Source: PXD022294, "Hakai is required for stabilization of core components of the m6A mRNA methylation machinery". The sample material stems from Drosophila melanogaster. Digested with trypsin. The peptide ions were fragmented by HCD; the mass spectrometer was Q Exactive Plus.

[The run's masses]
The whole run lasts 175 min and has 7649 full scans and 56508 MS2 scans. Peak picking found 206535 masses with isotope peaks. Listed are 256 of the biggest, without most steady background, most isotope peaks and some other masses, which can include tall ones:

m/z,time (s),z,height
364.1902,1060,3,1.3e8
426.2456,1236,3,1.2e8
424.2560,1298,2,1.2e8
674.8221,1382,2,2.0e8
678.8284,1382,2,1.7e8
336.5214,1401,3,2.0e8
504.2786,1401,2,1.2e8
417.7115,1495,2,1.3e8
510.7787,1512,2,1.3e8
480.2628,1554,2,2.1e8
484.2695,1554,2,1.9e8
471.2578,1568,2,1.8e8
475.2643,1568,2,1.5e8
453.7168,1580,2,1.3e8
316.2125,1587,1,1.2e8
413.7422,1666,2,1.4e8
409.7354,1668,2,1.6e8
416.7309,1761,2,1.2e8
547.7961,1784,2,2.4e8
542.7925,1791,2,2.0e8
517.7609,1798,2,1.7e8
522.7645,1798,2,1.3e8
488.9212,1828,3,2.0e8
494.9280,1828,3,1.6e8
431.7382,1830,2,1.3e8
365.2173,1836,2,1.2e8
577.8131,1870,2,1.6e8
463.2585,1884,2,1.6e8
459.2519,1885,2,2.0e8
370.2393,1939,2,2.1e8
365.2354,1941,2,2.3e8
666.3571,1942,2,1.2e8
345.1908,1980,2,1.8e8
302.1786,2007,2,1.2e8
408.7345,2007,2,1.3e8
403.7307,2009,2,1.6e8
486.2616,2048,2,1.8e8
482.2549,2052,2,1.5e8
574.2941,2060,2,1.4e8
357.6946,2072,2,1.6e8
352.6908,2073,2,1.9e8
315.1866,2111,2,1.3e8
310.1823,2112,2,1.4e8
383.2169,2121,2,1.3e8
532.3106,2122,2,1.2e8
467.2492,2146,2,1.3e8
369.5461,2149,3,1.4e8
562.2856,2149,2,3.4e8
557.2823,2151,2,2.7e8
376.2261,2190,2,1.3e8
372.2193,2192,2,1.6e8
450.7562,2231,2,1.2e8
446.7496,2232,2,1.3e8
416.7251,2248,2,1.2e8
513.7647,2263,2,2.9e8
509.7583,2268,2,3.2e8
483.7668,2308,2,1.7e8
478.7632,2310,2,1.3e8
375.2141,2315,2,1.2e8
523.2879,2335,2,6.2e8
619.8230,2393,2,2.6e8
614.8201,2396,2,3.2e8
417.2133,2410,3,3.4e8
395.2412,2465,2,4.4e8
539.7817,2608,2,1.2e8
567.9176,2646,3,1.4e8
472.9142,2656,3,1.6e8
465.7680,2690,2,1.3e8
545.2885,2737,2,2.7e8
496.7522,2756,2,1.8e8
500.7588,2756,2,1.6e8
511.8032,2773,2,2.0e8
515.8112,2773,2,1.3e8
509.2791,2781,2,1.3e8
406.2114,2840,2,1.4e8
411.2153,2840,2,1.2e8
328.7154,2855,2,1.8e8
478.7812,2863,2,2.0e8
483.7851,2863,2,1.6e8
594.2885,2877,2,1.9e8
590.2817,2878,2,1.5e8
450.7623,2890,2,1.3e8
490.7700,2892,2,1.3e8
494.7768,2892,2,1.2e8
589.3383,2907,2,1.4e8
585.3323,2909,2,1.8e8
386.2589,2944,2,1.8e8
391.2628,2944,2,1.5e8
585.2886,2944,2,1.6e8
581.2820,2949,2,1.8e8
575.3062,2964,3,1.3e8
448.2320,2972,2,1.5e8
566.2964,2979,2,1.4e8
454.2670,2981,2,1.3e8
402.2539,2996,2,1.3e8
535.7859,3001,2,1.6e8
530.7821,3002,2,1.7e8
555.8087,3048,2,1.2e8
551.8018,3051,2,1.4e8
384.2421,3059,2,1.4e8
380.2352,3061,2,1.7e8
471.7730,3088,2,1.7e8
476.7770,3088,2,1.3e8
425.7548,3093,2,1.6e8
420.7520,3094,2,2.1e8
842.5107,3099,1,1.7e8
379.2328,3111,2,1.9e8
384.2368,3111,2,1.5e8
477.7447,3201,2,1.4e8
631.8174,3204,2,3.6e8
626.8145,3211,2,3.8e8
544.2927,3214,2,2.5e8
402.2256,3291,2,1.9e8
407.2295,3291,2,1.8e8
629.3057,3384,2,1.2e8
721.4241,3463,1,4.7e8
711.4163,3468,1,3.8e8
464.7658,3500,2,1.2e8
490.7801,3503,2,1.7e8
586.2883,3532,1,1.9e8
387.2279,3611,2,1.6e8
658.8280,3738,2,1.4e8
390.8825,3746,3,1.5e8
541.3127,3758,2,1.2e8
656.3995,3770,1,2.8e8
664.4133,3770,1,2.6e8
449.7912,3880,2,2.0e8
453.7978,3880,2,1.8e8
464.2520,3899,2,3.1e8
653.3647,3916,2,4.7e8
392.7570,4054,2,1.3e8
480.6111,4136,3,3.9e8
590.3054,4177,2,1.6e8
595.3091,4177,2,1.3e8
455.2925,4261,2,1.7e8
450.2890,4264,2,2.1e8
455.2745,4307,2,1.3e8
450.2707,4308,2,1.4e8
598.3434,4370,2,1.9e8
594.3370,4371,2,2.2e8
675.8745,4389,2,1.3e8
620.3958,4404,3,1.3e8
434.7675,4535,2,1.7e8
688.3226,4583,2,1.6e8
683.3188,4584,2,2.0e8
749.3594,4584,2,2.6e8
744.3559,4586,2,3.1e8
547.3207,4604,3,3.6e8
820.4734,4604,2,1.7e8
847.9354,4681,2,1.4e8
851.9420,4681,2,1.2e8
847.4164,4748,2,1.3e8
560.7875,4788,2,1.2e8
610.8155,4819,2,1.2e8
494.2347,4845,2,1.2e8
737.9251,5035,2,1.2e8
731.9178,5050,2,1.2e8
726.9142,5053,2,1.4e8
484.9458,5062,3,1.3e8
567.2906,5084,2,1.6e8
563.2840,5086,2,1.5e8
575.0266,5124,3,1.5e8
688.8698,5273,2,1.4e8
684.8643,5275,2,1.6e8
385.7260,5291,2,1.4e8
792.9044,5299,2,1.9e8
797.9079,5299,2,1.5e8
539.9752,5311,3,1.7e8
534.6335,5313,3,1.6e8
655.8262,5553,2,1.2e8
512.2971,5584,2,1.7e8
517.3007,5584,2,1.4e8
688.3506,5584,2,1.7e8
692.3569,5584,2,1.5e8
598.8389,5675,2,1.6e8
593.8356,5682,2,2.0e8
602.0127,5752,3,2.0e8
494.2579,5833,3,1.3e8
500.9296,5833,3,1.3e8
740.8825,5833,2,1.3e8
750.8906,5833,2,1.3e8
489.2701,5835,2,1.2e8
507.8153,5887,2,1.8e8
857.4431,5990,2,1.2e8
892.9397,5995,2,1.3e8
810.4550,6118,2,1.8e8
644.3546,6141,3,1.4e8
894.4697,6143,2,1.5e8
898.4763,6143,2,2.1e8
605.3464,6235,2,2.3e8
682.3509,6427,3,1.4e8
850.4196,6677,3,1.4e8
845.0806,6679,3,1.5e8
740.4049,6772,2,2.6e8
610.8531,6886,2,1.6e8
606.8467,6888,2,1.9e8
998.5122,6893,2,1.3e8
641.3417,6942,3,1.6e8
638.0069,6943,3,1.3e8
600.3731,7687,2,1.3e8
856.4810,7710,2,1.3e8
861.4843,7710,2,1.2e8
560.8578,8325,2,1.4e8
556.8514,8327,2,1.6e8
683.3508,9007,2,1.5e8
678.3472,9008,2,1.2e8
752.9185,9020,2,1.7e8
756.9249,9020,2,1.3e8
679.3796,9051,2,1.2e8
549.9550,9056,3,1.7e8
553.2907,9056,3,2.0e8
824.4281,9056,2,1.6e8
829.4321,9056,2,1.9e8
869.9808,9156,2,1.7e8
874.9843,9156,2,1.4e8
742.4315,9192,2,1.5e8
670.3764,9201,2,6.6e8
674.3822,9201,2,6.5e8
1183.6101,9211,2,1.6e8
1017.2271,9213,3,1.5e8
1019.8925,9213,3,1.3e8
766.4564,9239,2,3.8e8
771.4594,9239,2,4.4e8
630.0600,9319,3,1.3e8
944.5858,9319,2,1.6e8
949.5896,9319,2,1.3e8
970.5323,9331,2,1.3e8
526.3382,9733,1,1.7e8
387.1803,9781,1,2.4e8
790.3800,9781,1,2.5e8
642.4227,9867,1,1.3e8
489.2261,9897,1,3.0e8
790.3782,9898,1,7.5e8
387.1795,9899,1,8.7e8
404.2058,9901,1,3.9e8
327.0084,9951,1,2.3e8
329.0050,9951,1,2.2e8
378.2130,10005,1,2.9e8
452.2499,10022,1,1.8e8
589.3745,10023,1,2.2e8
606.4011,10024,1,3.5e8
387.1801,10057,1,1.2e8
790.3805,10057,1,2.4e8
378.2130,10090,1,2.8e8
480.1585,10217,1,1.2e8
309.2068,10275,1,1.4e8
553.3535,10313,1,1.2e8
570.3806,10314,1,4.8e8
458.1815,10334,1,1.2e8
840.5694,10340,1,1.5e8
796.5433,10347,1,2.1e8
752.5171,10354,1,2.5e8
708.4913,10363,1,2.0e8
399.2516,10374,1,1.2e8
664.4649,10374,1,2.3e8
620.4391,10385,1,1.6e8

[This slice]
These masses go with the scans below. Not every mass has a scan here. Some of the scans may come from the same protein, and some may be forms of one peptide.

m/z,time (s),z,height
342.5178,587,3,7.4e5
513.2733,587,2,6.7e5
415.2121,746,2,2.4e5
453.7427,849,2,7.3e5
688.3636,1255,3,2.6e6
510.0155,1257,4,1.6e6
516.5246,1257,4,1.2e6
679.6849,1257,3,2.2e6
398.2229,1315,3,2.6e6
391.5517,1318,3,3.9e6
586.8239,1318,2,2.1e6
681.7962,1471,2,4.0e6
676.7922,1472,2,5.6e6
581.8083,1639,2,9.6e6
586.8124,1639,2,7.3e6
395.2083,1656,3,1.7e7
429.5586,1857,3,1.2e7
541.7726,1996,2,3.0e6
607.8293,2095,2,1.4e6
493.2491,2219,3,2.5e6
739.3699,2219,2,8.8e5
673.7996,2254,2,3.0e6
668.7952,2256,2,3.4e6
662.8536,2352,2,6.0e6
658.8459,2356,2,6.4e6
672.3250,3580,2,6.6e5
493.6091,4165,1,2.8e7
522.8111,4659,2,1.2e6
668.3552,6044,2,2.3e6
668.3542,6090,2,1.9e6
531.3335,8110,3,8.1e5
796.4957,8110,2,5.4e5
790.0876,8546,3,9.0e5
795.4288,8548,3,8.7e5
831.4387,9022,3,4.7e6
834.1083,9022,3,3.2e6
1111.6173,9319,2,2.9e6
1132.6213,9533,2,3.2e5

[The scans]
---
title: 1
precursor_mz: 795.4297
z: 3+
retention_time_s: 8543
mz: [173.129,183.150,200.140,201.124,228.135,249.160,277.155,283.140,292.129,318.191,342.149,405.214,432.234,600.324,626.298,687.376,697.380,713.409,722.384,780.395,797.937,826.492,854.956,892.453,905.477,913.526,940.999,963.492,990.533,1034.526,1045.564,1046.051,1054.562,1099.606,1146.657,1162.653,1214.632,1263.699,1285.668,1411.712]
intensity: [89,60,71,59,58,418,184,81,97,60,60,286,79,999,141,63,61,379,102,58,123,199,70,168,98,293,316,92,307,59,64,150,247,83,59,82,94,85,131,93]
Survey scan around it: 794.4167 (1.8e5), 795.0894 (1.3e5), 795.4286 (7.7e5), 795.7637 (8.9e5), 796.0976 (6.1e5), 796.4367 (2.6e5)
Proposed peptide: LYQVATNPFK(+8.01)DWSILPANYK(+8.01) (prob. 99%)
Fragment ions:
173.13 SI-28 internal
200.14 QV-28 internal
201.12 SI internal
228.14 QV internal
249.16 a2
277.16 b2
283.14 PAN internal
292.13 YQ internal
318.19 y2
405.21 b3
432.23 y3
600.32 y5
713.41 y6
797.94 y13^2
826.49 y7
854.96 y14^2
905.48 y15^2
913.53 y8
941.00 y16^2
990.53 y17^2
1034.53 b9
1045.56 y18-18^2
1046.05 y18-17^2
1054.56 y18^2
1099.61 y9
1214.63 y10
1285.67 b11

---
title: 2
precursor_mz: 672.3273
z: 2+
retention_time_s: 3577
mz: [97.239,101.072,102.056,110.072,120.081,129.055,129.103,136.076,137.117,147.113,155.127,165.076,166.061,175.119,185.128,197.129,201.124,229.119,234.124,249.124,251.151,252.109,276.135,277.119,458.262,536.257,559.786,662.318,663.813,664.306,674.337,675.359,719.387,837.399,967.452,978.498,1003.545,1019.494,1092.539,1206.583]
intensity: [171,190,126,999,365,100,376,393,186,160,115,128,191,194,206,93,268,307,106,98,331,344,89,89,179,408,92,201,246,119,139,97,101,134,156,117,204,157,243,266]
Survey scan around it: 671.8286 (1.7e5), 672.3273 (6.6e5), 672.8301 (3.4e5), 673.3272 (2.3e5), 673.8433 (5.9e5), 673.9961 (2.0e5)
Proposed peptide: HNNSAVMEYLR(+10.01) (prob. 65%); alternatively none of these (prob. 35%)
Fragment ions:
102.06 Imm-E
110.07 Imm-H
136.08 Imm-Y
185.13 y1
252.11 b2
663.81 parent-17^2
978.50 y8
1092.54 y9
1206.58 y10

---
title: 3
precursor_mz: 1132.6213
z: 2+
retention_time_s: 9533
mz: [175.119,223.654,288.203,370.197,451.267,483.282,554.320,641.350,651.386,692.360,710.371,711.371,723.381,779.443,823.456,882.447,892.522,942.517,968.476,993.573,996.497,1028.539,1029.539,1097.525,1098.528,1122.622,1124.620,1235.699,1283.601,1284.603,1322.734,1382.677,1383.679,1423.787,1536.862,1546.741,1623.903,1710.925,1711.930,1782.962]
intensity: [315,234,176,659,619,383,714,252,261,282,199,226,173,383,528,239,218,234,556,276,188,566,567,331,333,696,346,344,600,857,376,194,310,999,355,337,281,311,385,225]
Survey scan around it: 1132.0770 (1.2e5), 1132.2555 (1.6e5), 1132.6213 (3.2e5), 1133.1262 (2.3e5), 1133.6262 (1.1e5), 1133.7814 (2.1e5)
Proposed peptide: (+42.01)-LDVLASSITSLETLQSLYLR (prob. 85%); alternatively none of these (prob. 15%)
Fragment ions:
175.12 y1
288.20 y2
370.20 b3
451.27 y3
483.28 b4
554.32 b5
641.35 b6
651.39 y5
710.37 b7-18
779.44 y6
823.46 b8-18
892.52 y7
942.52 b9
993.57 y8
1029.54 b10
1122.62 y9
1124.62 b11-18
1235.70 y10
1322.73 y11
1423.79 y12
1536.86 y13
1623.90 y14
1710.93 y15
1711.93 y15 isotope

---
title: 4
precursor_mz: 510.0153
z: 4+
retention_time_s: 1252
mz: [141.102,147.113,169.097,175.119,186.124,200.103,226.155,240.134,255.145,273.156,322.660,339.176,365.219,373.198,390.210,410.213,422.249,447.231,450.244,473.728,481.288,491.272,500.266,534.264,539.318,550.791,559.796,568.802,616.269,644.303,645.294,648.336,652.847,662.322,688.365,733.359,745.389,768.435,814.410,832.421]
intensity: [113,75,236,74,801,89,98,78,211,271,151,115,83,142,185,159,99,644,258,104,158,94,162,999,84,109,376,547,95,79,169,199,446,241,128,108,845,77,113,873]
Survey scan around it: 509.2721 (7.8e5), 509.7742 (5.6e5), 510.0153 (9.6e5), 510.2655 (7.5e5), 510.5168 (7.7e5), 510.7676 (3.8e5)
Proposed peptide: KPPKPTDSPSTPAAQSGGTGR (prob. 90%)
Fragment ions:
141.10 PA-28 internal
169.10 PA internal
175.12 y1
200.10 AQ internal
226.16 b2
240.13 PAA internal
322.66 y7-18^2
390.21 y4
447.23 y5
534.26 y6
559.80 b11-18^2
568.80 b11^2
645.29 y7-17
652.85 b13^2
662.32 y7
688.37 b14^2
733.36 y8

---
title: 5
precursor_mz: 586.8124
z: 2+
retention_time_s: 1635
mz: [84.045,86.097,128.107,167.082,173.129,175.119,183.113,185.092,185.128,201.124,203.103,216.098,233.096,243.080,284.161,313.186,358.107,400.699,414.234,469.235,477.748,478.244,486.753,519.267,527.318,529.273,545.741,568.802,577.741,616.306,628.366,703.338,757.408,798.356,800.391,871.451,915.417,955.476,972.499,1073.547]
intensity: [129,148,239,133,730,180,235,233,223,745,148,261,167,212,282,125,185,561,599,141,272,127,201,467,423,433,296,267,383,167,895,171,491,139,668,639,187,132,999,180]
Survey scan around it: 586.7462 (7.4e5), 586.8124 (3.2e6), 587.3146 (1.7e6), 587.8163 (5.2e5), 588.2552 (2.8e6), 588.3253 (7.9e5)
Proposed peptide: VTTNETITQR(+10.01) (prob. 99%)
Fragment ions:
84.05 Imm-E-18
86.10 Imm-L/I
173.13 a2
183.11 b2-18
185.09 TT-18 internal
185.13 y1
201.12 b2
203.10 TT internal
216.10 TN internal
284.16 b3-18
313.19 y2
414.23 y3
477.75 y8-18^2
478.24 y8-17^2
486.75 y8^2
527.32 y4
628.37 y5
757.41 y6
871.45 y7
955.48 y8-17
972.50 y8
1073.55 y9

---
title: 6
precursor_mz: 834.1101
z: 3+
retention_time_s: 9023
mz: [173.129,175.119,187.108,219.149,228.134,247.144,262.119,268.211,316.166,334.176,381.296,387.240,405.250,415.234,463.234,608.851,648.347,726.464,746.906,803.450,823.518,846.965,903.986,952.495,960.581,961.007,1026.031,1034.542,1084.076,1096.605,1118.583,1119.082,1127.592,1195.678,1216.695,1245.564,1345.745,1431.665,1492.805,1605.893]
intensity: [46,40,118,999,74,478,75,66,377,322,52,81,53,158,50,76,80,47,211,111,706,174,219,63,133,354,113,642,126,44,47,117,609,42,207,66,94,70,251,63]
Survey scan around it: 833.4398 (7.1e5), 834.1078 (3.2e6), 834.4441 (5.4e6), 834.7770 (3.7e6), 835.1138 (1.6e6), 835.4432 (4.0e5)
Proposed peptide: FVSVFNNSIFEGAQHPPTFLLK(+8.01) (prob. 99%)
Fragment ions:
187.11 VS internal
219.15 a2
247.14 b2
262.12 FN internal
268.21 y2
316.17 b3-18
334.18 b3
381.30 y3
415.23 b4-18
608.85 y11^2
726.46 y6
746.91 y13^2
803.45 y14^2
823.52 y7
846.97 y15^2
903.99 y16^2
952.50 y17-17^2
960.58 y8
961.01 y17^2
1026.03 y18-17^2
1034.54 y18^2
1084.08 y19^2
1118.58 y20-18^2
1119.08 y20-17^2
1127.59 y20^2
1216.70 y11
1345.75 y12
1492.81 y13
1605.89 y14

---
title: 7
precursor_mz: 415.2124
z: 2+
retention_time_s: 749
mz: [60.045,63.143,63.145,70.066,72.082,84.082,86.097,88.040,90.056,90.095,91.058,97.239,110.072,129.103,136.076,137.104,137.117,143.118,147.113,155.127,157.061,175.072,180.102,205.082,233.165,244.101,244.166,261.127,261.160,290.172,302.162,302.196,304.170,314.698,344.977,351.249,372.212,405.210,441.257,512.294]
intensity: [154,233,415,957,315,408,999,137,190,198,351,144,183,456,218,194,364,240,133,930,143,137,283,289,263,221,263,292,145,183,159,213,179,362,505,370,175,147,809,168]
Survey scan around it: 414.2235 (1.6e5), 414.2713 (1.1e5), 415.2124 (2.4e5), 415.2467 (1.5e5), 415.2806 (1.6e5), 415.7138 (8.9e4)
Proposed peptide: RVANPSDA (prob. 50%); alternatively none of these (prob. 50%)
Fragment ions:
60.05 Imm-S
70.07 Imm-P
72.08 Imm-V
88.04 Imm-D
90.06 y1
205.08 y2
304.17 b6-18^2
441.26 b4

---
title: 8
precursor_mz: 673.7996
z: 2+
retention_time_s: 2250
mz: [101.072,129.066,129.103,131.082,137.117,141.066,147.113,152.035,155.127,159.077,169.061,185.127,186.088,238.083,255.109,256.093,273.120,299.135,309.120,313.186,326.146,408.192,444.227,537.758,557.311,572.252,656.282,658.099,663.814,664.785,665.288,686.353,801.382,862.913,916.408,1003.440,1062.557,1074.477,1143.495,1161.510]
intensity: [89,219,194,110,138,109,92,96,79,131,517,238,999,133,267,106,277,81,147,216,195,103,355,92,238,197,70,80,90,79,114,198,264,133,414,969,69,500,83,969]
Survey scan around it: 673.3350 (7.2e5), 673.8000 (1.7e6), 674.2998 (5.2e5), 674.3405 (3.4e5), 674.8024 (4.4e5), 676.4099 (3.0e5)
Proposed peptide: GQSASDDELMQR(+10.01) (prob. 99%)
Fragment ions:
101.07 Imm-Q
131.08 SA-28 internal
141.07 SA-18 internal
159.08 SA internal
169.06 b2-17
185.13 y1
186.09 b2
255.11 b3-18
256.09 b3-17
273.12 b3
313.19 y2
326.15 b4-18
444.23 y3
557.31 y4
572.25 y10-18^2
665.29 parent-17^2
686.35 y5
801.38 y6
916.41 y7
1003.44 y8
1074.48 y9
1143.50 y10-18
1161.51 y10

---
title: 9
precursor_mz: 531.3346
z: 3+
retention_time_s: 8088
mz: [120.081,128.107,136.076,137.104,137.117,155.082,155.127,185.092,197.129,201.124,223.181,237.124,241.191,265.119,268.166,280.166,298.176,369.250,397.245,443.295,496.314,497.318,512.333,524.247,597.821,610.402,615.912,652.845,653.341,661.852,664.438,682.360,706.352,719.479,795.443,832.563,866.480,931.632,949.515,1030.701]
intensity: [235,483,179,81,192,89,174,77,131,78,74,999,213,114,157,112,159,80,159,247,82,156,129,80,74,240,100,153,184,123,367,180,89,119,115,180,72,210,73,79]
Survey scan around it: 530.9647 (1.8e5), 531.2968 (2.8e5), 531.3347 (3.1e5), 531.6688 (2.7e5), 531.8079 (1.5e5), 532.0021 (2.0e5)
Proposed peptide: TYPSLVVLAK(+8.01)PFLK(+8.01) (prob. 99%)
Fragment ions:
120.08 Imm-F
136.08 Imm-Y
137.12 y1-18
155.13 y1
185.09 PS internal
201.12 SL internal
237.12 a2
265.12 b2
280.17 PSL-18 internal
298.18 PSL internal
397.25 PSLV internal
443.30 y12^3
496.31 PSLVV internal
512.33 y4
615.91 y11^2
664.44 y12^2
719.48 y6
832.56 y7
931.63 y8
1030.70 y9

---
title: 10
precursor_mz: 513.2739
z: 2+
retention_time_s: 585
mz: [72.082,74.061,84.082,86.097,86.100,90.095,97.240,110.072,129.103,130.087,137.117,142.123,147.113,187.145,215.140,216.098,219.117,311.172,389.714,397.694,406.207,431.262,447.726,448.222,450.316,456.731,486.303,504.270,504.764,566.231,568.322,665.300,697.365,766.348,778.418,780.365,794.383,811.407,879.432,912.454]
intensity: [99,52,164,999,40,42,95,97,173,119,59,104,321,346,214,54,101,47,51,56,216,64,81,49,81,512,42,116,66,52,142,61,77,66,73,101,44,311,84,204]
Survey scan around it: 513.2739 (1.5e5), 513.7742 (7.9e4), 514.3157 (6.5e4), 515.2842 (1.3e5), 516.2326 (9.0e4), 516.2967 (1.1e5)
Proposed peptide: ITNEHNAVK (prob. 99%)
Fragment ions:
72.08 Imm-V
74.06 Imm-T
84.08 Imm-K-17
86.10 Imm-L/I
110.07 Imm-H
129.10 y1-18
130.09 y1-17
147.11 y1
187.15 a2
215.14 b2
216.10 TN internal
311.17 b3-18
397.69 y7-17^2
406.21 y7^2
431.26 y4
447.73 y8-18^2
448.22 y8-17^2
456.73 y8^2
504.27 parent-18^2
504.76 parent-17^2
568.32 y5
697.37 y6
780.37 b7
794.38 y7-17
811.41 y7
879.43 b8
912.45 y8

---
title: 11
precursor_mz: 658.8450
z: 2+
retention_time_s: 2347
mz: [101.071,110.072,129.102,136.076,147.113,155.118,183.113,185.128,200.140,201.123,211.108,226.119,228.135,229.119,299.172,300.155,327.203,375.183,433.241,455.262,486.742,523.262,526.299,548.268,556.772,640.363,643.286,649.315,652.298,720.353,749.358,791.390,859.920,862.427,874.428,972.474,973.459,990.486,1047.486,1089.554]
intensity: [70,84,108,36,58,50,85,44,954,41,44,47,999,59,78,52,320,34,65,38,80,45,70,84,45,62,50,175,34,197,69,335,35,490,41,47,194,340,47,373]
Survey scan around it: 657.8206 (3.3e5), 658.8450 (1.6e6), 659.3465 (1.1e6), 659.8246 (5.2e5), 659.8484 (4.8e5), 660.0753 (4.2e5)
Proposed peptide: NIVQAAATDNTAK (prob. 99%)
Fragment ions:
101.07 Imm-Q
129.10 y1-18
147.11 y1
200.14 a2
201.12 y2-17
211.11 b2-17
228.14 b2
299.17 VQA internal
327.20 b3
433.24 y4
455.26 b4
486.74 y10-18^2
526.30 b5
548.27 y5
649.32 y6
720.35 y7
791.39 y8
862.43 y9
972.47 y10-18
973.46 y10-17
990.49 y10
1089.55 y11

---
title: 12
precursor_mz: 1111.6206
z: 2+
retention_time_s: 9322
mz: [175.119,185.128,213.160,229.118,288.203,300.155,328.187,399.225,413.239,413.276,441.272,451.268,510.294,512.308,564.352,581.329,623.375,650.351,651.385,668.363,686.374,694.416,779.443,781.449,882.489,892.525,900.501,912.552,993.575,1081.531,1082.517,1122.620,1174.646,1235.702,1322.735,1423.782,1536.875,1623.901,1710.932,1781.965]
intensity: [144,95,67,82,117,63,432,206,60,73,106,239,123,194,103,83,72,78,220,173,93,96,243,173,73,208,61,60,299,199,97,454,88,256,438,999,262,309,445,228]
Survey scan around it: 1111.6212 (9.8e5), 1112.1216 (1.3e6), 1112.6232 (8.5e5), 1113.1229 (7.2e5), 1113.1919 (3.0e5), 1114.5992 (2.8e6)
Against scan 3, the neutral mass is about 42.00 Da lighter. The peaks in common include scan 3's y8, y9, y10, y11, y12, y13, y14 and y15. Moved by the same mass: scan 3's b3 to 328.19, b4 to 441.27, b5 to 512.31, b9 to 900.50.
Proposed peptide: LDVLASSITSLETLQSLYLR (prob. 99%)
Fragment ions:
175.12 y1
185.13 LA internal
213.16 VL internal
229.12 b2
288.20 y2
328.19 b3
399.23 DVLA internal
413.28 a4
441.27 b4
451.27 y3
512.31 b5
564.35 y4
581.33 b6-18
651.39 y5
668.36 b7-18
686.37 b7
779.44 y6
781.45 b8-18
882.49 b9-18
892.53 y7
900.50 b9
993.58 y8
1122.62 y9
1235.70 y10
1322.74 y11
1423.78 y12
1536.88 y13
1623.90 y14
1710.93 y15
1781.97 y16

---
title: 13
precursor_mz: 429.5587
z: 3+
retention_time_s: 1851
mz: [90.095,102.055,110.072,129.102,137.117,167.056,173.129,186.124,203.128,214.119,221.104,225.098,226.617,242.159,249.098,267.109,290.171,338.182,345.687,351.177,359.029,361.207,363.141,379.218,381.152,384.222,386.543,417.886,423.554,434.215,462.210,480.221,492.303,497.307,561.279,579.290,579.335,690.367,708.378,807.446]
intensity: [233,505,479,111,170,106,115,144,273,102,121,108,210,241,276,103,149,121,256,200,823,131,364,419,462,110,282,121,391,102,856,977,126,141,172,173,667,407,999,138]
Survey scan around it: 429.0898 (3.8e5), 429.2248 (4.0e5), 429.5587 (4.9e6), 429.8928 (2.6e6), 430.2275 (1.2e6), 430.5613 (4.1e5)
Proposed peptide: none found

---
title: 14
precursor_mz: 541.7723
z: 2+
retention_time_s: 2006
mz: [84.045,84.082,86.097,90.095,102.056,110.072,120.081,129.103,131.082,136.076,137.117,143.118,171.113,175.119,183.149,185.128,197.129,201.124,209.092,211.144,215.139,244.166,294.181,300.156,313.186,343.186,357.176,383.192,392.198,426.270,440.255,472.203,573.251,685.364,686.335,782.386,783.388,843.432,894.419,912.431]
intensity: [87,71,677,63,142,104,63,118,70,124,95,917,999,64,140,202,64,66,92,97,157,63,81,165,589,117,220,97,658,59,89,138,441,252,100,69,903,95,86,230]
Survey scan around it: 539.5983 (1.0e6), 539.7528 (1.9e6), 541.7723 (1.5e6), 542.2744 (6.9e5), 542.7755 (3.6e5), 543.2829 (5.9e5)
Proposed peptide: AVEPITDGDR(+10.01) (prob. 99%)
Fragment ions:
84.05 Imm-E-18
86.10 Imm-L/I
102.06 Imm-E
143.12 a2
171.11 b2
183.15 PI-28 internal
185.13 y1
197.13 IT-18 internal
211.14 PI internal
215.14 IT internal
300.16 b3
357.18 y3
383.19 y7-18^2
392.20 y7^2
472.20 y4
573.25 y5
686.34 y6
783.39 b8
894.42 y8-18
912.43 y8

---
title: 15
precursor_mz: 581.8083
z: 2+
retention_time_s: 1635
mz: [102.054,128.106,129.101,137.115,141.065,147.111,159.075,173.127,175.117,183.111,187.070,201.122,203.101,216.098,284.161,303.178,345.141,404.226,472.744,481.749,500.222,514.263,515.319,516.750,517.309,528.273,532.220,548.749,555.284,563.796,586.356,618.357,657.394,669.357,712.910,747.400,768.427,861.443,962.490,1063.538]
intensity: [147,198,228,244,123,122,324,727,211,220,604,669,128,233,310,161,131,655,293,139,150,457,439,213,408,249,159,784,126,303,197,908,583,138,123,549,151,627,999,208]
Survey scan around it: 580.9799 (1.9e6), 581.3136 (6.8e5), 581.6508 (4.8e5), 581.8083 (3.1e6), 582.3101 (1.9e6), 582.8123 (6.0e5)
Against scan 5, the neutral mass is about 10.01 Da lighter. Shared peaks include that scan's b2. Shifted by that mass: scan 5's y1 to 175.12, y2 to 303.18, y3 to 404.23, y4 to 517.31, y5 to 618.36.
Proposed peptide: VTTNETITQR (prob. 99%)
Fragment ions:
102.05 Imm-E
173.13 a2
175.12 y1
183.11 b2-18
201.12 b2
203.10 TT internal
216.10 TN internal
284.16 b3-18
303.18 y2
345.14 TNE internal
404.23 y3
472.74 y8-18^2
481.75 y8^2
517.31 y4
618.36 y5
747.40 y6
861.44 y7
962.49 y8
1063.54 y9

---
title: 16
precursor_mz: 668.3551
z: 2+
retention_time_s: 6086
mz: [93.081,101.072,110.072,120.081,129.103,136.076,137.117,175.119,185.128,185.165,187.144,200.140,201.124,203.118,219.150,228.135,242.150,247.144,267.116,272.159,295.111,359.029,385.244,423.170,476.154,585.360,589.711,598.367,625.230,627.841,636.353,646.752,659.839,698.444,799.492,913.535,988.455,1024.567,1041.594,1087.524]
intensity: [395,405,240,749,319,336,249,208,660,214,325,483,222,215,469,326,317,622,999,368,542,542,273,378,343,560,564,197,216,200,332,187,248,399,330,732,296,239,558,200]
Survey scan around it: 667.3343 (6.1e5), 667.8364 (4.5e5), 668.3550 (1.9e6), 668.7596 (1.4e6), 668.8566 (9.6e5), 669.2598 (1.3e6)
Proposed peptide: M(+15.99)FQNTLSLLSR(+10.01) (prob. 99%)
Fragment ions:
101.07 Imm-Q
120.08 Imm-F
185.13 y1
201.12 LS internal
267.12 a2
272.16 y2
295.11 b2
385.24 y3
423.17 b3
585.36 y5
636.35 parent-64^2
659.84 parent-17^2
698.44 y6
799.49 y7
913.54 y8
1024.57 y9-17
1041.59 y9

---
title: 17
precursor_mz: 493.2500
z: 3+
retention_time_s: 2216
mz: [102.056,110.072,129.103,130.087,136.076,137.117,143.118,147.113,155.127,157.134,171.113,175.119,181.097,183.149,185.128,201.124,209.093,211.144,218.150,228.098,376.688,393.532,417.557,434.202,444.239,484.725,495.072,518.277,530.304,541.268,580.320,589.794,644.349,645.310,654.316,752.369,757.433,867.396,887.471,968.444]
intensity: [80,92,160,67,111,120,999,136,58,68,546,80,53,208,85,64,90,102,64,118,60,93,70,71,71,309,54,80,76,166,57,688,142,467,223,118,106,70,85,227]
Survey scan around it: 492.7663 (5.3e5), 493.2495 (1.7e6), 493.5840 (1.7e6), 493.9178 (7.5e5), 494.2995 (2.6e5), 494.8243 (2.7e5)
Compared with scan 14, this peptide measures about 395.20 Da heavier. The peaks in common include scan 14's b2. Moved by the same mass, divided by the ion's charge: that scan's y1 to 580.32 (y4 here), y3 to 752.37 (y6 here), y4 to 867.40 (y7 here), y5 to 968.44 (y8 here), y7^2 to 589.79 (y10^2 here).
Proposed peptide: AVEPITDGDRNYK (prob. 99%)
Fragment ions:
102.06 Imm-E
129.10 y1-18
130.09 y1-17
136.08 Imm-Y
143.12 a2
147.11 y1
171.11 b2
183.15 PI-28 internal
211.14 PI internal
376.69 y6^2
393.53 y10^3
434.20 y7^2
484.73 y8^2
541.27 y9^2
580.32 y4
589.79 y10^2
645.31 y11-18^2
654.32 y11^2
752.37 y6
867.40 y7
968.44 y8

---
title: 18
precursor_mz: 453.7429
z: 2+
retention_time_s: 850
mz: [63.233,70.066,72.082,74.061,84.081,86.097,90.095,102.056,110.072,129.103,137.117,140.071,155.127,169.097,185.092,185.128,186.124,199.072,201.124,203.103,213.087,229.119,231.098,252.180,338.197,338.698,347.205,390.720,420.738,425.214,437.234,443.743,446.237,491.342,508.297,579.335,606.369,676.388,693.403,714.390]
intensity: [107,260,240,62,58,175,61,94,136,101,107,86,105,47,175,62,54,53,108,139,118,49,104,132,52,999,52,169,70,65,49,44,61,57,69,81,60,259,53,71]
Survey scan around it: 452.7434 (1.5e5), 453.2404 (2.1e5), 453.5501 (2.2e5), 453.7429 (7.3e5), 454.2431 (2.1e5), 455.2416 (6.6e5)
Proposed peptide: ETPANAAPK(+8.01) (prob. 99%)
Fragment ions:
70.07 Imm-P
74.06 Imm-T
102.06 a1
137.12 y1-18
155.13 y1
169.10 PA internal
203.10 a2
213.09 b2-18
231.10 b2
252.18 y2
338.70 y7^2
425.21 PANAA internal
508.30 y5
579.34 y6
676.39 y7

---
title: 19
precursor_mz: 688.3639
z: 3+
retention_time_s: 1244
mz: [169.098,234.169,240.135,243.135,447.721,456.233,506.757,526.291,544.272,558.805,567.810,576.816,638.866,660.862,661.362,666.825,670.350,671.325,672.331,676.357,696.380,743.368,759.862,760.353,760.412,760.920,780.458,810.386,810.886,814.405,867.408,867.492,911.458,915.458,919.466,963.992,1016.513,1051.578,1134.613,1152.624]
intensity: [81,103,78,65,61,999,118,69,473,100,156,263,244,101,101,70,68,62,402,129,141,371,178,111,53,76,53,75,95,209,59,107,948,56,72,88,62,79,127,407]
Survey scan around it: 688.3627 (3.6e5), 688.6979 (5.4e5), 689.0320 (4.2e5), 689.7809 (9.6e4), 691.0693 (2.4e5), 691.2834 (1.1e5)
Proposed peptide: K(+8.01)PPK(+8.01)PTDSPSTPAAQSGGTGR(+10.01) (prob. 99%)
Fragment ions:
169.10 PA internal
234.17 b2
240.14 PAA internal
447.72 y10-17^2
456.23 y10^2
506.76 y11^2
526.29 b10^2
544.27 y6
567.81 b11-18^2
576.82 b11^2
660.86 b13^2
661.36 b13^2 isotope
672.33 y7
696.38 b14^2
743.37 y8
760.41 b15^2
760.92 b15^2 isotope
780.46 b7
814.41 y9
867.49 b8
911.46 y10
915.46 y19^2
963.99 y20^2
1051.58 b10
1134.61 b11-18
1152.62 b11

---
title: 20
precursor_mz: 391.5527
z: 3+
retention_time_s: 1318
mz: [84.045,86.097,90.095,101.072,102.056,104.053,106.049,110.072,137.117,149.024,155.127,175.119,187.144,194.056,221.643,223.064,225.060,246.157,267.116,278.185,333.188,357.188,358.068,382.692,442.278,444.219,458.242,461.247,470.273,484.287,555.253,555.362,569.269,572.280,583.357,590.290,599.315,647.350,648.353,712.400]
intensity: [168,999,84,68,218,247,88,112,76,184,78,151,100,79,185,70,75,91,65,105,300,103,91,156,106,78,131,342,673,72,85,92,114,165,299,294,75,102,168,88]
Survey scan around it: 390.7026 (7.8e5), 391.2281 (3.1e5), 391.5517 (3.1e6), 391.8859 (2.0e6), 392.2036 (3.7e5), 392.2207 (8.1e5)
Proposed peptide: AREIIEQSAR (prob. 99%)
Fragment ions:
84.05 Imm-E-18
86.10 Imm-L/I
101.07 Imm-Q
102.06 Imm-E
175.12 y1
246.16 y2
333.19 y3
357.19 b3
442.28 a4
444.22 y4-17
461.25 y4
470.27 b4
555.36 a5
572.28 y5-18
583.36 b5
590.29 y5
712.40 b6

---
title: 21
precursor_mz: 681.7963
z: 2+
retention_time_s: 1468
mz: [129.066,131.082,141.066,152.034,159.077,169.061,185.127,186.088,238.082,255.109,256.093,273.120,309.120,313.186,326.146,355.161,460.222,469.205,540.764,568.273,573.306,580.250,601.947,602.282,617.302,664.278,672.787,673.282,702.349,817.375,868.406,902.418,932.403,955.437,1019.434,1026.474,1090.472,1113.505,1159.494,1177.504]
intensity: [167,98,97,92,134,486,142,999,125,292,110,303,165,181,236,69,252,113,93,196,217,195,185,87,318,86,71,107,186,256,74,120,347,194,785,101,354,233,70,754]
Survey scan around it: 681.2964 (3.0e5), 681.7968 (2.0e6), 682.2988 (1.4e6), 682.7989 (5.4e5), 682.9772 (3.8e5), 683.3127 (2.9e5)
Against scan 8, this peptide measures about 15.99 Da heavier. Shared peaks include that scan's b2, b3, y1 and y2. Shifted by that mass: that scan's y3 to 460.22, y4 to 573.31, y5 to 702.35, y6 to 817.38, y7 to 932.40.
Proposed peptide: GQSASDDELM(+15.99)QR(+10.01) (prob. 99%)
Fragment ions:
131.08 SA-28 internal
141.07 SA-18 internal
159.08 SA internal
169.06 b2-17
185.13 y1
186.09 b2
255.11 b3-18
256.09 b3-17
273.12 b3
313.19 y2
326.15 b4-18
460.22 y3
573.31 y4
580.25 y10-18^2
672.79 parent-18^2
673.28 parent-17^2
702.35 y5
817.38 y6
868.41 y7-64
932.40 y7
955.44 y8-64
1019.43 y8
1026.47 y9-64
1090.47 y9
1113.51 y10-64
1159.49 y10-18
1177.50 y10

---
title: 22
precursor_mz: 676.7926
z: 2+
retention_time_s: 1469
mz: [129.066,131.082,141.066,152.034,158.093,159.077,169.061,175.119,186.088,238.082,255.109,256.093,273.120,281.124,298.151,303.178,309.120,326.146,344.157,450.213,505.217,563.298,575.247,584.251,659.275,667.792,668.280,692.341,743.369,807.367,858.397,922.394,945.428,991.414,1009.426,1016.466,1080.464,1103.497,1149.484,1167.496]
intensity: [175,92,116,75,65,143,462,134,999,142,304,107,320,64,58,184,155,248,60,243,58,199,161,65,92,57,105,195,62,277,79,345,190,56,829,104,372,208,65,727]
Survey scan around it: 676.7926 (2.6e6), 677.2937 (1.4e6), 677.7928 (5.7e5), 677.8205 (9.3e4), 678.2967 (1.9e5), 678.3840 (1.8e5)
Compared with scan 21, the neutral mass is about 10.01 Da lighter. Shared peaks include that scan's b2 and b3. Moved by the same mass: that scan's y1 to 175.12, y2 to 303.18, y3 to 450.21, y4 to 563.30, y5 to 692.34.
Proposed peptide: GQSASDDELM(+15.99)QR (prob. 99%)
Fragment ions:
131.08 SA-28 internal
141.07 SA-18 internal
158.09 a2
159.08 SA internal
169.06 b2-17
175.12 y1
186.09 b2
255.11 b3-18
256.09 b3-17
273.12 b3
303.18 y2
326.15 b4-18
344.16 b4
450.21 y3
505.22 y8^2
563.30 y4
575.25 y10-18^2
584.25 y10^2
667.79 parent-18^2
668.28 parent-17^2
692.34 y5
743.37 y6-64
807.37 y6
858.40 y7-64
922.39 y7
945.43 y8-64
991.41 y8-18
1009.43 y8
1016.47 y9-64
1080.46 y9
1103.50 y10-64
1149.48 y10-18
1167.50 y10

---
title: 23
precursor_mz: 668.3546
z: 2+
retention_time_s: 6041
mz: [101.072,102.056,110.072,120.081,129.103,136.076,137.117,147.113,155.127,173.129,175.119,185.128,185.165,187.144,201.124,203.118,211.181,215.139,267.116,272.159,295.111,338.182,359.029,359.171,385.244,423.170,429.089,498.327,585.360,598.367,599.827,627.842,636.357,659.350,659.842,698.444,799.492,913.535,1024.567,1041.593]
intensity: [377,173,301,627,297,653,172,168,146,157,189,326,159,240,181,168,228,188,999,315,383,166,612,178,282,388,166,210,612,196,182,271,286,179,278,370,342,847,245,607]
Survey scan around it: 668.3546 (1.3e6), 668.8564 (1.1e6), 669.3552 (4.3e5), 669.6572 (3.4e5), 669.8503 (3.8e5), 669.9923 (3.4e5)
Same precursor as scan 16. Recurring here: that scan's y1, y2, y3, y5, y6, y7, y8 and y9.
Proposed peptide: M(+15.99)FQNTLSLLSR(+10.01) (prob. 99%)
Fragment ions:
101.07 Imm-Q
120.08 Imm-F
173.13 LS-28 internal
185.13 y1
187.14 TL-28 internal
201.12 LS internal
215.14 TL internal
267.12 a2
272.16 y2
295.11 b2
359.17 b3-64
385.24 y3
423.17 b3
498.33 y4
585.36 y5
636.36 parent-64^2
659.35 parent-18^2
659.84 parent-17^2
698.44 y6
799.49 y7
913.54 y8
1024.57 y9-17
1041.59 y9

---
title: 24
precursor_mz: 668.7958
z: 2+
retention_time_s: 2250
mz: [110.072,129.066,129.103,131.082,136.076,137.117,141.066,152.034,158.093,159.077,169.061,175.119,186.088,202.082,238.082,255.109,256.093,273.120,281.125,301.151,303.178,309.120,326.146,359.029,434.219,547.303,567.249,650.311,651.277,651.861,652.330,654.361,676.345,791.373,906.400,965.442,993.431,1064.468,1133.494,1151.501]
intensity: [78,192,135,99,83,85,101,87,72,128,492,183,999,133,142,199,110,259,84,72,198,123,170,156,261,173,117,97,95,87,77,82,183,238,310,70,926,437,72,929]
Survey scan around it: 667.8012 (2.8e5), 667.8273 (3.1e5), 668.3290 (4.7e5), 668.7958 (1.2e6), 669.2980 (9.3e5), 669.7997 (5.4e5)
Compared with scan 8, the neutral mass is about 10.01 Da lighter. The peaks in common include scan 8's b2 and b3. Shifted by that mass: that scan's y1 to 175.12, y2 to 303.18, y3 to 434.22, y4 to 547.30, y5 to 676.35.
Proposed peptide: GQSASDDELMQR (prob. 99%)
Fragment ions:
131.08 SA-28 internal
141.07 SA-18 internal
158.09 a2
159.08 SA internal
169.06 b2-17
175.12 y1
186.09 b2
255.11 b3-18
256.09 b3-17
273.12 b3
303.18 y2
326.15 b4-18
434.22 y3
547.30 y4
567.25 y10-18^2
676.35 y5
791.37 y6
906.40 y7
993.43 y8
1064.47 y9
1133.49 y10-18
1151.50 y10

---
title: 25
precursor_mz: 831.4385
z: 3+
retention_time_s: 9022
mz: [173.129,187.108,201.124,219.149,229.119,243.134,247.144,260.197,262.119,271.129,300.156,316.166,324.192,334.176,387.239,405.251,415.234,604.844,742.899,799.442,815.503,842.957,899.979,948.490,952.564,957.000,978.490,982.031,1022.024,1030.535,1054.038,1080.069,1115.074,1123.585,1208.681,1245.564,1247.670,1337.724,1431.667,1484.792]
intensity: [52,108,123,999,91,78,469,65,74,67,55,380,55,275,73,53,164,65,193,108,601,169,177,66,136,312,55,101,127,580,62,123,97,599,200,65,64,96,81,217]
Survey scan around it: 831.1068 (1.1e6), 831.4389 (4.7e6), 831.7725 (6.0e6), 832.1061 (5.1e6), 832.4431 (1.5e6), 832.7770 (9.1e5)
Relative to scan 6, the neutral mass is about 8.01 Da lighter. Shared peaks include that scan's b2 and b3. Shifted by that mass, divided by the ion's charge: scan 6's y2 to 260.20, y7 to 815.50, y8 to 952.56, y11 to 1208.68, y11^2 to 604.84.
Proposed peptide: FVSVFNNSIFEGAQHPPTFLLK (prob. 99%)
Fragment ions:
173.13 SI-28 internal
187.11 VS internal
201.12 SI internal
219.15 a2
247.14 b2
260.20 y2
262.12 FN internal
316.17 b3-18
334.18 b3
415.23 b4-18
604.84 y11^2
742.90 y13^2
799.44 y14^2
815.50 y7
842.96 y15^2
899.98 y16^2
948.49 y17-17^2
952.56 y8
957.00 y17^2
1022.02 y18-17^2
1030.54 y18^2
1080.07 y19^2
1115.07 y20-17^2
1123.59 y20^2
1208.68 y11
1337.72 y12
1484.79 y13

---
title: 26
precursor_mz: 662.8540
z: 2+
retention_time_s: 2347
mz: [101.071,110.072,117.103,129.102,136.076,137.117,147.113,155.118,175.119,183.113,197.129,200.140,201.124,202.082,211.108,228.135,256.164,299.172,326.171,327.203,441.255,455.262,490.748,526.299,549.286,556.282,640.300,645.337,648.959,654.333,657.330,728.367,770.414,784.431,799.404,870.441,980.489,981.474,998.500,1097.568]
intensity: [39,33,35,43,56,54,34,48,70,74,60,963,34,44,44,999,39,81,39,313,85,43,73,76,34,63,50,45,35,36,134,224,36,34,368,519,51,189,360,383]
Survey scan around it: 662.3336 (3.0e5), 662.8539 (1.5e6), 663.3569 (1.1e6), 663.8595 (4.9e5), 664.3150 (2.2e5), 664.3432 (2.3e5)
Compared with scan 11, the neutral mass is about 8.02 Da heavier. Shared peaks include scan 11's b2, b3, b4 and b5. Shifted by that mass: scan 11's y4 to 441.26, y5 to 556.28, y6 to 657.33, y7 to 728.37, y8 to 799.40.
Proposed peptide: NIVQAAATDNTAK(+8.01) (prob. 99%)
Fragment ions:
101.07 Imm-Q
137.12 y1-18
200.14 a2
211.11 b2-17
228.14 b2
299.17 VQA internal
327.20 b3
441.26 y4
455.26 b4
490.75 y10-18^2
526.30 b5
549.29 y11^2
556.28 y5
640.30 y6-17
654.33 parent-17^2
657.33 y6
728.37 y7
799.40 y8
870.44 y9
980.49 b10-18
998.50 b10
1097.57 y11

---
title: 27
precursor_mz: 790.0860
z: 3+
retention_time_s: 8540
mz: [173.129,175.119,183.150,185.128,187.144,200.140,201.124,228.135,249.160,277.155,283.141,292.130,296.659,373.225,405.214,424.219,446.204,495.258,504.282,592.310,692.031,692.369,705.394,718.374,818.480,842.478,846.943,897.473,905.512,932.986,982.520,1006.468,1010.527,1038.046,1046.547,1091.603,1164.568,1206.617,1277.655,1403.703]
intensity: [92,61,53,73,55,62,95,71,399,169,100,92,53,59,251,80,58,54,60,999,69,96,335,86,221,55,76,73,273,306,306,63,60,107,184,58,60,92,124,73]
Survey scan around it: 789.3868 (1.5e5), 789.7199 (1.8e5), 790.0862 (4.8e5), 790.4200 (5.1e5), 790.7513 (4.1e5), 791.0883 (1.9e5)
Compared with scan 1, this peptide measures about 16.03 Da lighter. Recurring here: that scan's b2 and b3. Shifted by that mass, divided by the ion's charge: that scan's y14^2 to 846.94, y15^2 to 897.47, y16^2 to 932.99, y17^2 to 982.52, y18^2 to 1046.55.
Proposed peptide: LYQVATNPFKDWSILPANYK (prob. 99%)
Fragment ions:
173.13 SI-28 internal
200.14 QV-28 internal
201.12 SI internal
228.14 QV internal
249.16 a2
277.16 b2
283.14 PAN internal
292.13 YQ internal
296.66 y5^2
373.23 PFK internal
405.21 b3
424.22 y3
446.20 PANY internal
495.26 y4
504.28 b4
592.31 y5
705.39 y6
818.48 y7
846.94 y14^2
897.47 y15^2
905.51 y8
932.99 y16^2
982.52 y17^2
1046.55 y18^2
1206.62 y10
1277.66 b11

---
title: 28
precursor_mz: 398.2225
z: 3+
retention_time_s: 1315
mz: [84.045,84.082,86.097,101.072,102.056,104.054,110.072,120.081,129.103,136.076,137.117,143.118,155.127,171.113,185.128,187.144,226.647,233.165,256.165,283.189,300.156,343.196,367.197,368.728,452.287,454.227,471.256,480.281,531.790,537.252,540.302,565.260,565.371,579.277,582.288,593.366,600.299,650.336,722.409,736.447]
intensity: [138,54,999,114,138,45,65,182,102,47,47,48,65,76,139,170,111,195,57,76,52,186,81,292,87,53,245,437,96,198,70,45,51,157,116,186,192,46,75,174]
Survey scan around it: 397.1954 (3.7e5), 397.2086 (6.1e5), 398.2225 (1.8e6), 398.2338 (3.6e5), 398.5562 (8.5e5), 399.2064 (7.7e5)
Proposed peptide: AR(+10.01)EIIEQSAR(+10.01) (prob. 99%)
Fragment ions:
84.05 Imm-E-18
86.10 Imm-L/I
101.07 Imm-Q
102.06 Imm-E
185.13 y1
256.17 y2
343.20 y3
367.20 b3
452.29 a4
454.23 y4-17
471.26 y4
480.28 b4
565.37 a5
582.29 y5-18
593.37 b5
600.30 y5
722.41 b6

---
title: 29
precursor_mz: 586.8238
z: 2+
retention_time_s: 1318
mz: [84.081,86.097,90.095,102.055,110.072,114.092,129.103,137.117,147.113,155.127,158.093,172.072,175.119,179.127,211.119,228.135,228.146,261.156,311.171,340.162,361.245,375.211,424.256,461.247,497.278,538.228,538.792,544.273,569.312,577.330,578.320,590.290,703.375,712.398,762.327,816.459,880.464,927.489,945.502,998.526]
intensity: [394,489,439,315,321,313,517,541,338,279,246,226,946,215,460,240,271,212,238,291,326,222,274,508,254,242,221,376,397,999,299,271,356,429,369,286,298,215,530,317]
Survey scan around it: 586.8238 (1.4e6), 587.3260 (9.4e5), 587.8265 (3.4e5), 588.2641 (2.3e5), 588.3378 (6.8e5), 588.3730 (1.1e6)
The same neutral mass as scan 20, at another charge and at about the same time. The peaks in common include scan 20's b6, y1, y4 and y5.
Proposed peptide: AREIIEQSAR (prob. 99%)
Fragment ions:
86.10 Imm-L/I
102.06 Imm-E
158.09 y1-17
175.12 y1
211.12 b2-17
228.15 b2
340.16 b3-17
461.25 y4
590.29 y5
703.38 y6
712.40 b6
816.46 y7
927.49 b8
945.50 y8
998.53 b9

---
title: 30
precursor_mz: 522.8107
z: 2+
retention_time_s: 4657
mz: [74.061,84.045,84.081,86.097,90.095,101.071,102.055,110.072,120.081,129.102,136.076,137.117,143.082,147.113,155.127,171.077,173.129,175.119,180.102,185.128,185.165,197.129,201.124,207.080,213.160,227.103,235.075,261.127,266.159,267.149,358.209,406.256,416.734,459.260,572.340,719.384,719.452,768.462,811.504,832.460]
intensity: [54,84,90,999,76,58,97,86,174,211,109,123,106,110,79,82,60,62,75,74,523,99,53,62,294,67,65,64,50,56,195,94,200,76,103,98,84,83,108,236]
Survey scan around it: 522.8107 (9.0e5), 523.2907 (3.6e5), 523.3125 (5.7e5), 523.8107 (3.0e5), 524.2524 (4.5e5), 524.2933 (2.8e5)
Proposed peptide: LVLM(+15.99)LTPNK (prob. 99%)
Fragment ions:
74.06 Imm-T
84.08 Imm-K-17
86.10 Imm-L/I
129.10 y1-18
147.11 y1
185.17 a2
213.16 b2
261.13 LM(+15.99) internal
358.21 y3
416.73 y7^2
459.26 y4
572.34 y5
768.46 y7-64
832.46 y7

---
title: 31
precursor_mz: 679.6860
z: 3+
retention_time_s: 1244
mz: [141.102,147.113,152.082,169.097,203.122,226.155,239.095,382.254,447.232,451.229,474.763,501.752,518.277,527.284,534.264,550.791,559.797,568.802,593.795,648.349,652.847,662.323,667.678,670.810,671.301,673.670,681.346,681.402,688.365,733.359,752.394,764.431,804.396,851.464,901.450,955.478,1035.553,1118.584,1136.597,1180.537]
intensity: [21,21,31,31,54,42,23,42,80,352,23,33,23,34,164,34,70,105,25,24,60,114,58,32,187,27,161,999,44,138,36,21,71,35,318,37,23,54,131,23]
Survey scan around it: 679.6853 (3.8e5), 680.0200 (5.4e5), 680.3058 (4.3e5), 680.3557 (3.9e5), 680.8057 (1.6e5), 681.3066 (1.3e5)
Same neutral mass as scan 4, in a different charge state and at about the same time. Recurring here: that scan's b2, b11^2, b13^2, b14^2, y5, y6, y7 and y8.
Proposed peptide: KPPKPTDSPSTPAAQSGGTGR (prob. 99%)
Fragment ions:
141.10 PA-28 internal
169.10 PA internal
226.16 b2
447.23 y5
451.23 y10^2
474.76 b9^2
501.75 y11^2
518.28 b10^2
534.26 y6
559.80 b11-18^2
568.80 b11^2
593.80 y13^2
652.85 b13^2
662.32 y7
688.37 b14^2
733.36 y8
752.39 b15^2
764.43 b7
804.40 y9
851.46 b8
901.45 y10
1035.55 b10
1118.58 b11-18
1136.60 b11

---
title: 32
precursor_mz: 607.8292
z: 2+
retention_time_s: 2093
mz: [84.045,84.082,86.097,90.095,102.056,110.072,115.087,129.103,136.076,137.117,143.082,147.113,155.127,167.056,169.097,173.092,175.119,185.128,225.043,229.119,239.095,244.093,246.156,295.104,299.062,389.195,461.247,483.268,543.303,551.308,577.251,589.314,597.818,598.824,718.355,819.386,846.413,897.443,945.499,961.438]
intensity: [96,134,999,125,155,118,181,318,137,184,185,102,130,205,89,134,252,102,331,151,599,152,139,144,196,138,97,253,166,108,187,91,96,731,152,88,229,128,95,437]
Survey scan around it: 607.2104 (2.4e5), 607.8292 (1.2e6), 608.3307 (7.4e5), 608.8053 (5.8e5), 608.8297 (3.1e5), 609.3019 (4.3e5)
Against scan 20, this peptide measures about 42.01 Da heavier. Recurring here: that scan's y1, y2 and y4.
Proposed peptide: (+42.01)-AREIIEQSAR (prob. 55%); alternatively none of these (prob. 45%)
Fragment ions:
84.05 Imm-E-18
86.10 Imm-L/I
102.06 Imm-E
175.12 y1
246.16 y2
461.25 y4
551.31 y9^2
598.82 parent-18^2
945.50 y8

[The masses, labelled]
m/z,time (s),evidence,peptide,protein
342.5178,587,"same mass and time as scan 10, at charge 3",ITNEHNAVK,row
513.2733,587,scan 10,ITNEHNAVK,row
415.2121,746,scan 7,RVANPSDA (uncertain),"RE73310p (Q7JRC9), if the peptide is right"
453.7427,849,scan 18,ETPANAAPK(+8.01),row
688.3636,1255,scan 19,K(+8.01)PPK(+8.01)PTDSPSTPAAQSGGTGR(+10.01),row
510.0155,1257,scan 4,KPPKPTDSPSTPAAQSGGTGR,row
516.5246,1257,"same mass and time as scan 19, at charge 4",K(+8.01)PPK(+8.01)PTDSPSTPAAQSGGTGR(+10.01),row
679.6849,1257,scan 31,KPPKPTDSPSTPAAQSGGTGR,row
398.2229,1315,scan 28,AR(+10.01)EIIEQSAR(+10.01),RE73310p (Q7JRC9)
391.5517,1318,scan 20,AREIIEQSAR,RE73310p (Q7JRC9)
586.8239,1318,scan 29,AREIIEQSAR,RE73310p (Q7JRC9)
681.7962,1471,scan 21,GQSASDDELM(+15.99)QR(+10.01),RE73310p (Q7JRC9)
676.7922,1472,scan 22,GQSASDDELM(+15.99)QR,RE73310p (Q7JRC9)
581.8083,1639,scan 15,VTTNETITQR,row
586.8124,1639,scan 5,VTTNETITQR(+10.01),row
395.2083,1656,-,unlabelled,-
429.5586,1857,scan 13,unlabelled,-
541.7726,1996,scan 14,AVEPITDGDR(+10.01),row
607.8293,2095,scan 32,(+42.01)-AREIIEQSAR (uncertain),"RE73310p (Q7JRC9), if the peptide is right"
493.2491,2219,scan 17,AVEPITDGDRNYK,row
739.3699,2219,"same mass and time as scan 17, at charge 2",AVEPITDGDRNYK,row
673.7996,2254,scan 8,GQSASDDELMQR(+10.01),RE73310p (Q7JRC9)
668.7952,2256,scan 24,GQSASDDELMQR,RE73310p (Q7JRC9)
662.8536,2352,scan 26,NIVQAAATDNTAK(+8.01),row
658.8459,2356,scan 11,NIVQAAATDNTAK,row
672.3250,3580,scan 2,HNNSAVMEYLR(+10.01) (uncertain),"row, if the peptide is right"
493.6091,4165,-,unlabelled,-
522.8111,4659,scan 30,LVLM(+15.99)LTPNK,row
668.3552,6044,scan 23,M(+15.99)FQNTLSLLSR(+10.01),row
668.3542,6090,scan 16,M(+15.99)FQNTLSLLSR(+10.01),row
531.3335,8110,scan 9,TYPSLVVLAK(+8.01)PFLK(+8.01),row
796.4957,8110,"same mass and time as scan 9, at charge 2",TYPSLVVLAK(+8.01)PFLK(+8.01),row
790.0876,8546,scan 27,LYQVATNPFKDWSILPANYK,row
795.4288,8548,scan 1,LYQVATNPFK(+8.01)DWSILPANYK(+8.01),row
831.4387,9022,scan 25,FVSVFNNSIFEGAQHPPTFLLK,row
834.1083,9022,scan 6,FVSVFNNSIFEGAQHPPTFLLK(+8.01),row
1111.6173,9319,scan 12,LDVLASSITSLETLQSLYLR,RE73310p (Q7JRC9)
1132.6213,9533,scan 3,(+42.01)-LDVLASSITSLETLQSLYLR,RE73310p (Q7JRC9)

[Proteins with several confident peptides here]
- Scans 1, 4, 5, 6, 9, 10, 11, 14, 15, 16, 17, 18, 19, 23, 25, 26, 27, 30 and 31: 12 peptides of Relative of woc, isoform C (row, A0A0B4KER0). These scans cover residues 31-39, 81-101, 229-242, 259-267, 320-341, 433-445, 483-495, 512-522 and 559-597 of its 1301 residues. Scan 2 may belong here too.
- Scans 3, 8, 12, 20, 21, 22, 24, 28 and 29: 3 peptides of RE73310p (CG30493;CG30496;l(2)08492, Q7JRC9). These scans cover residues 553-564 and 596-625 of its 635 residues. Scans 7 and 32 may belong here too.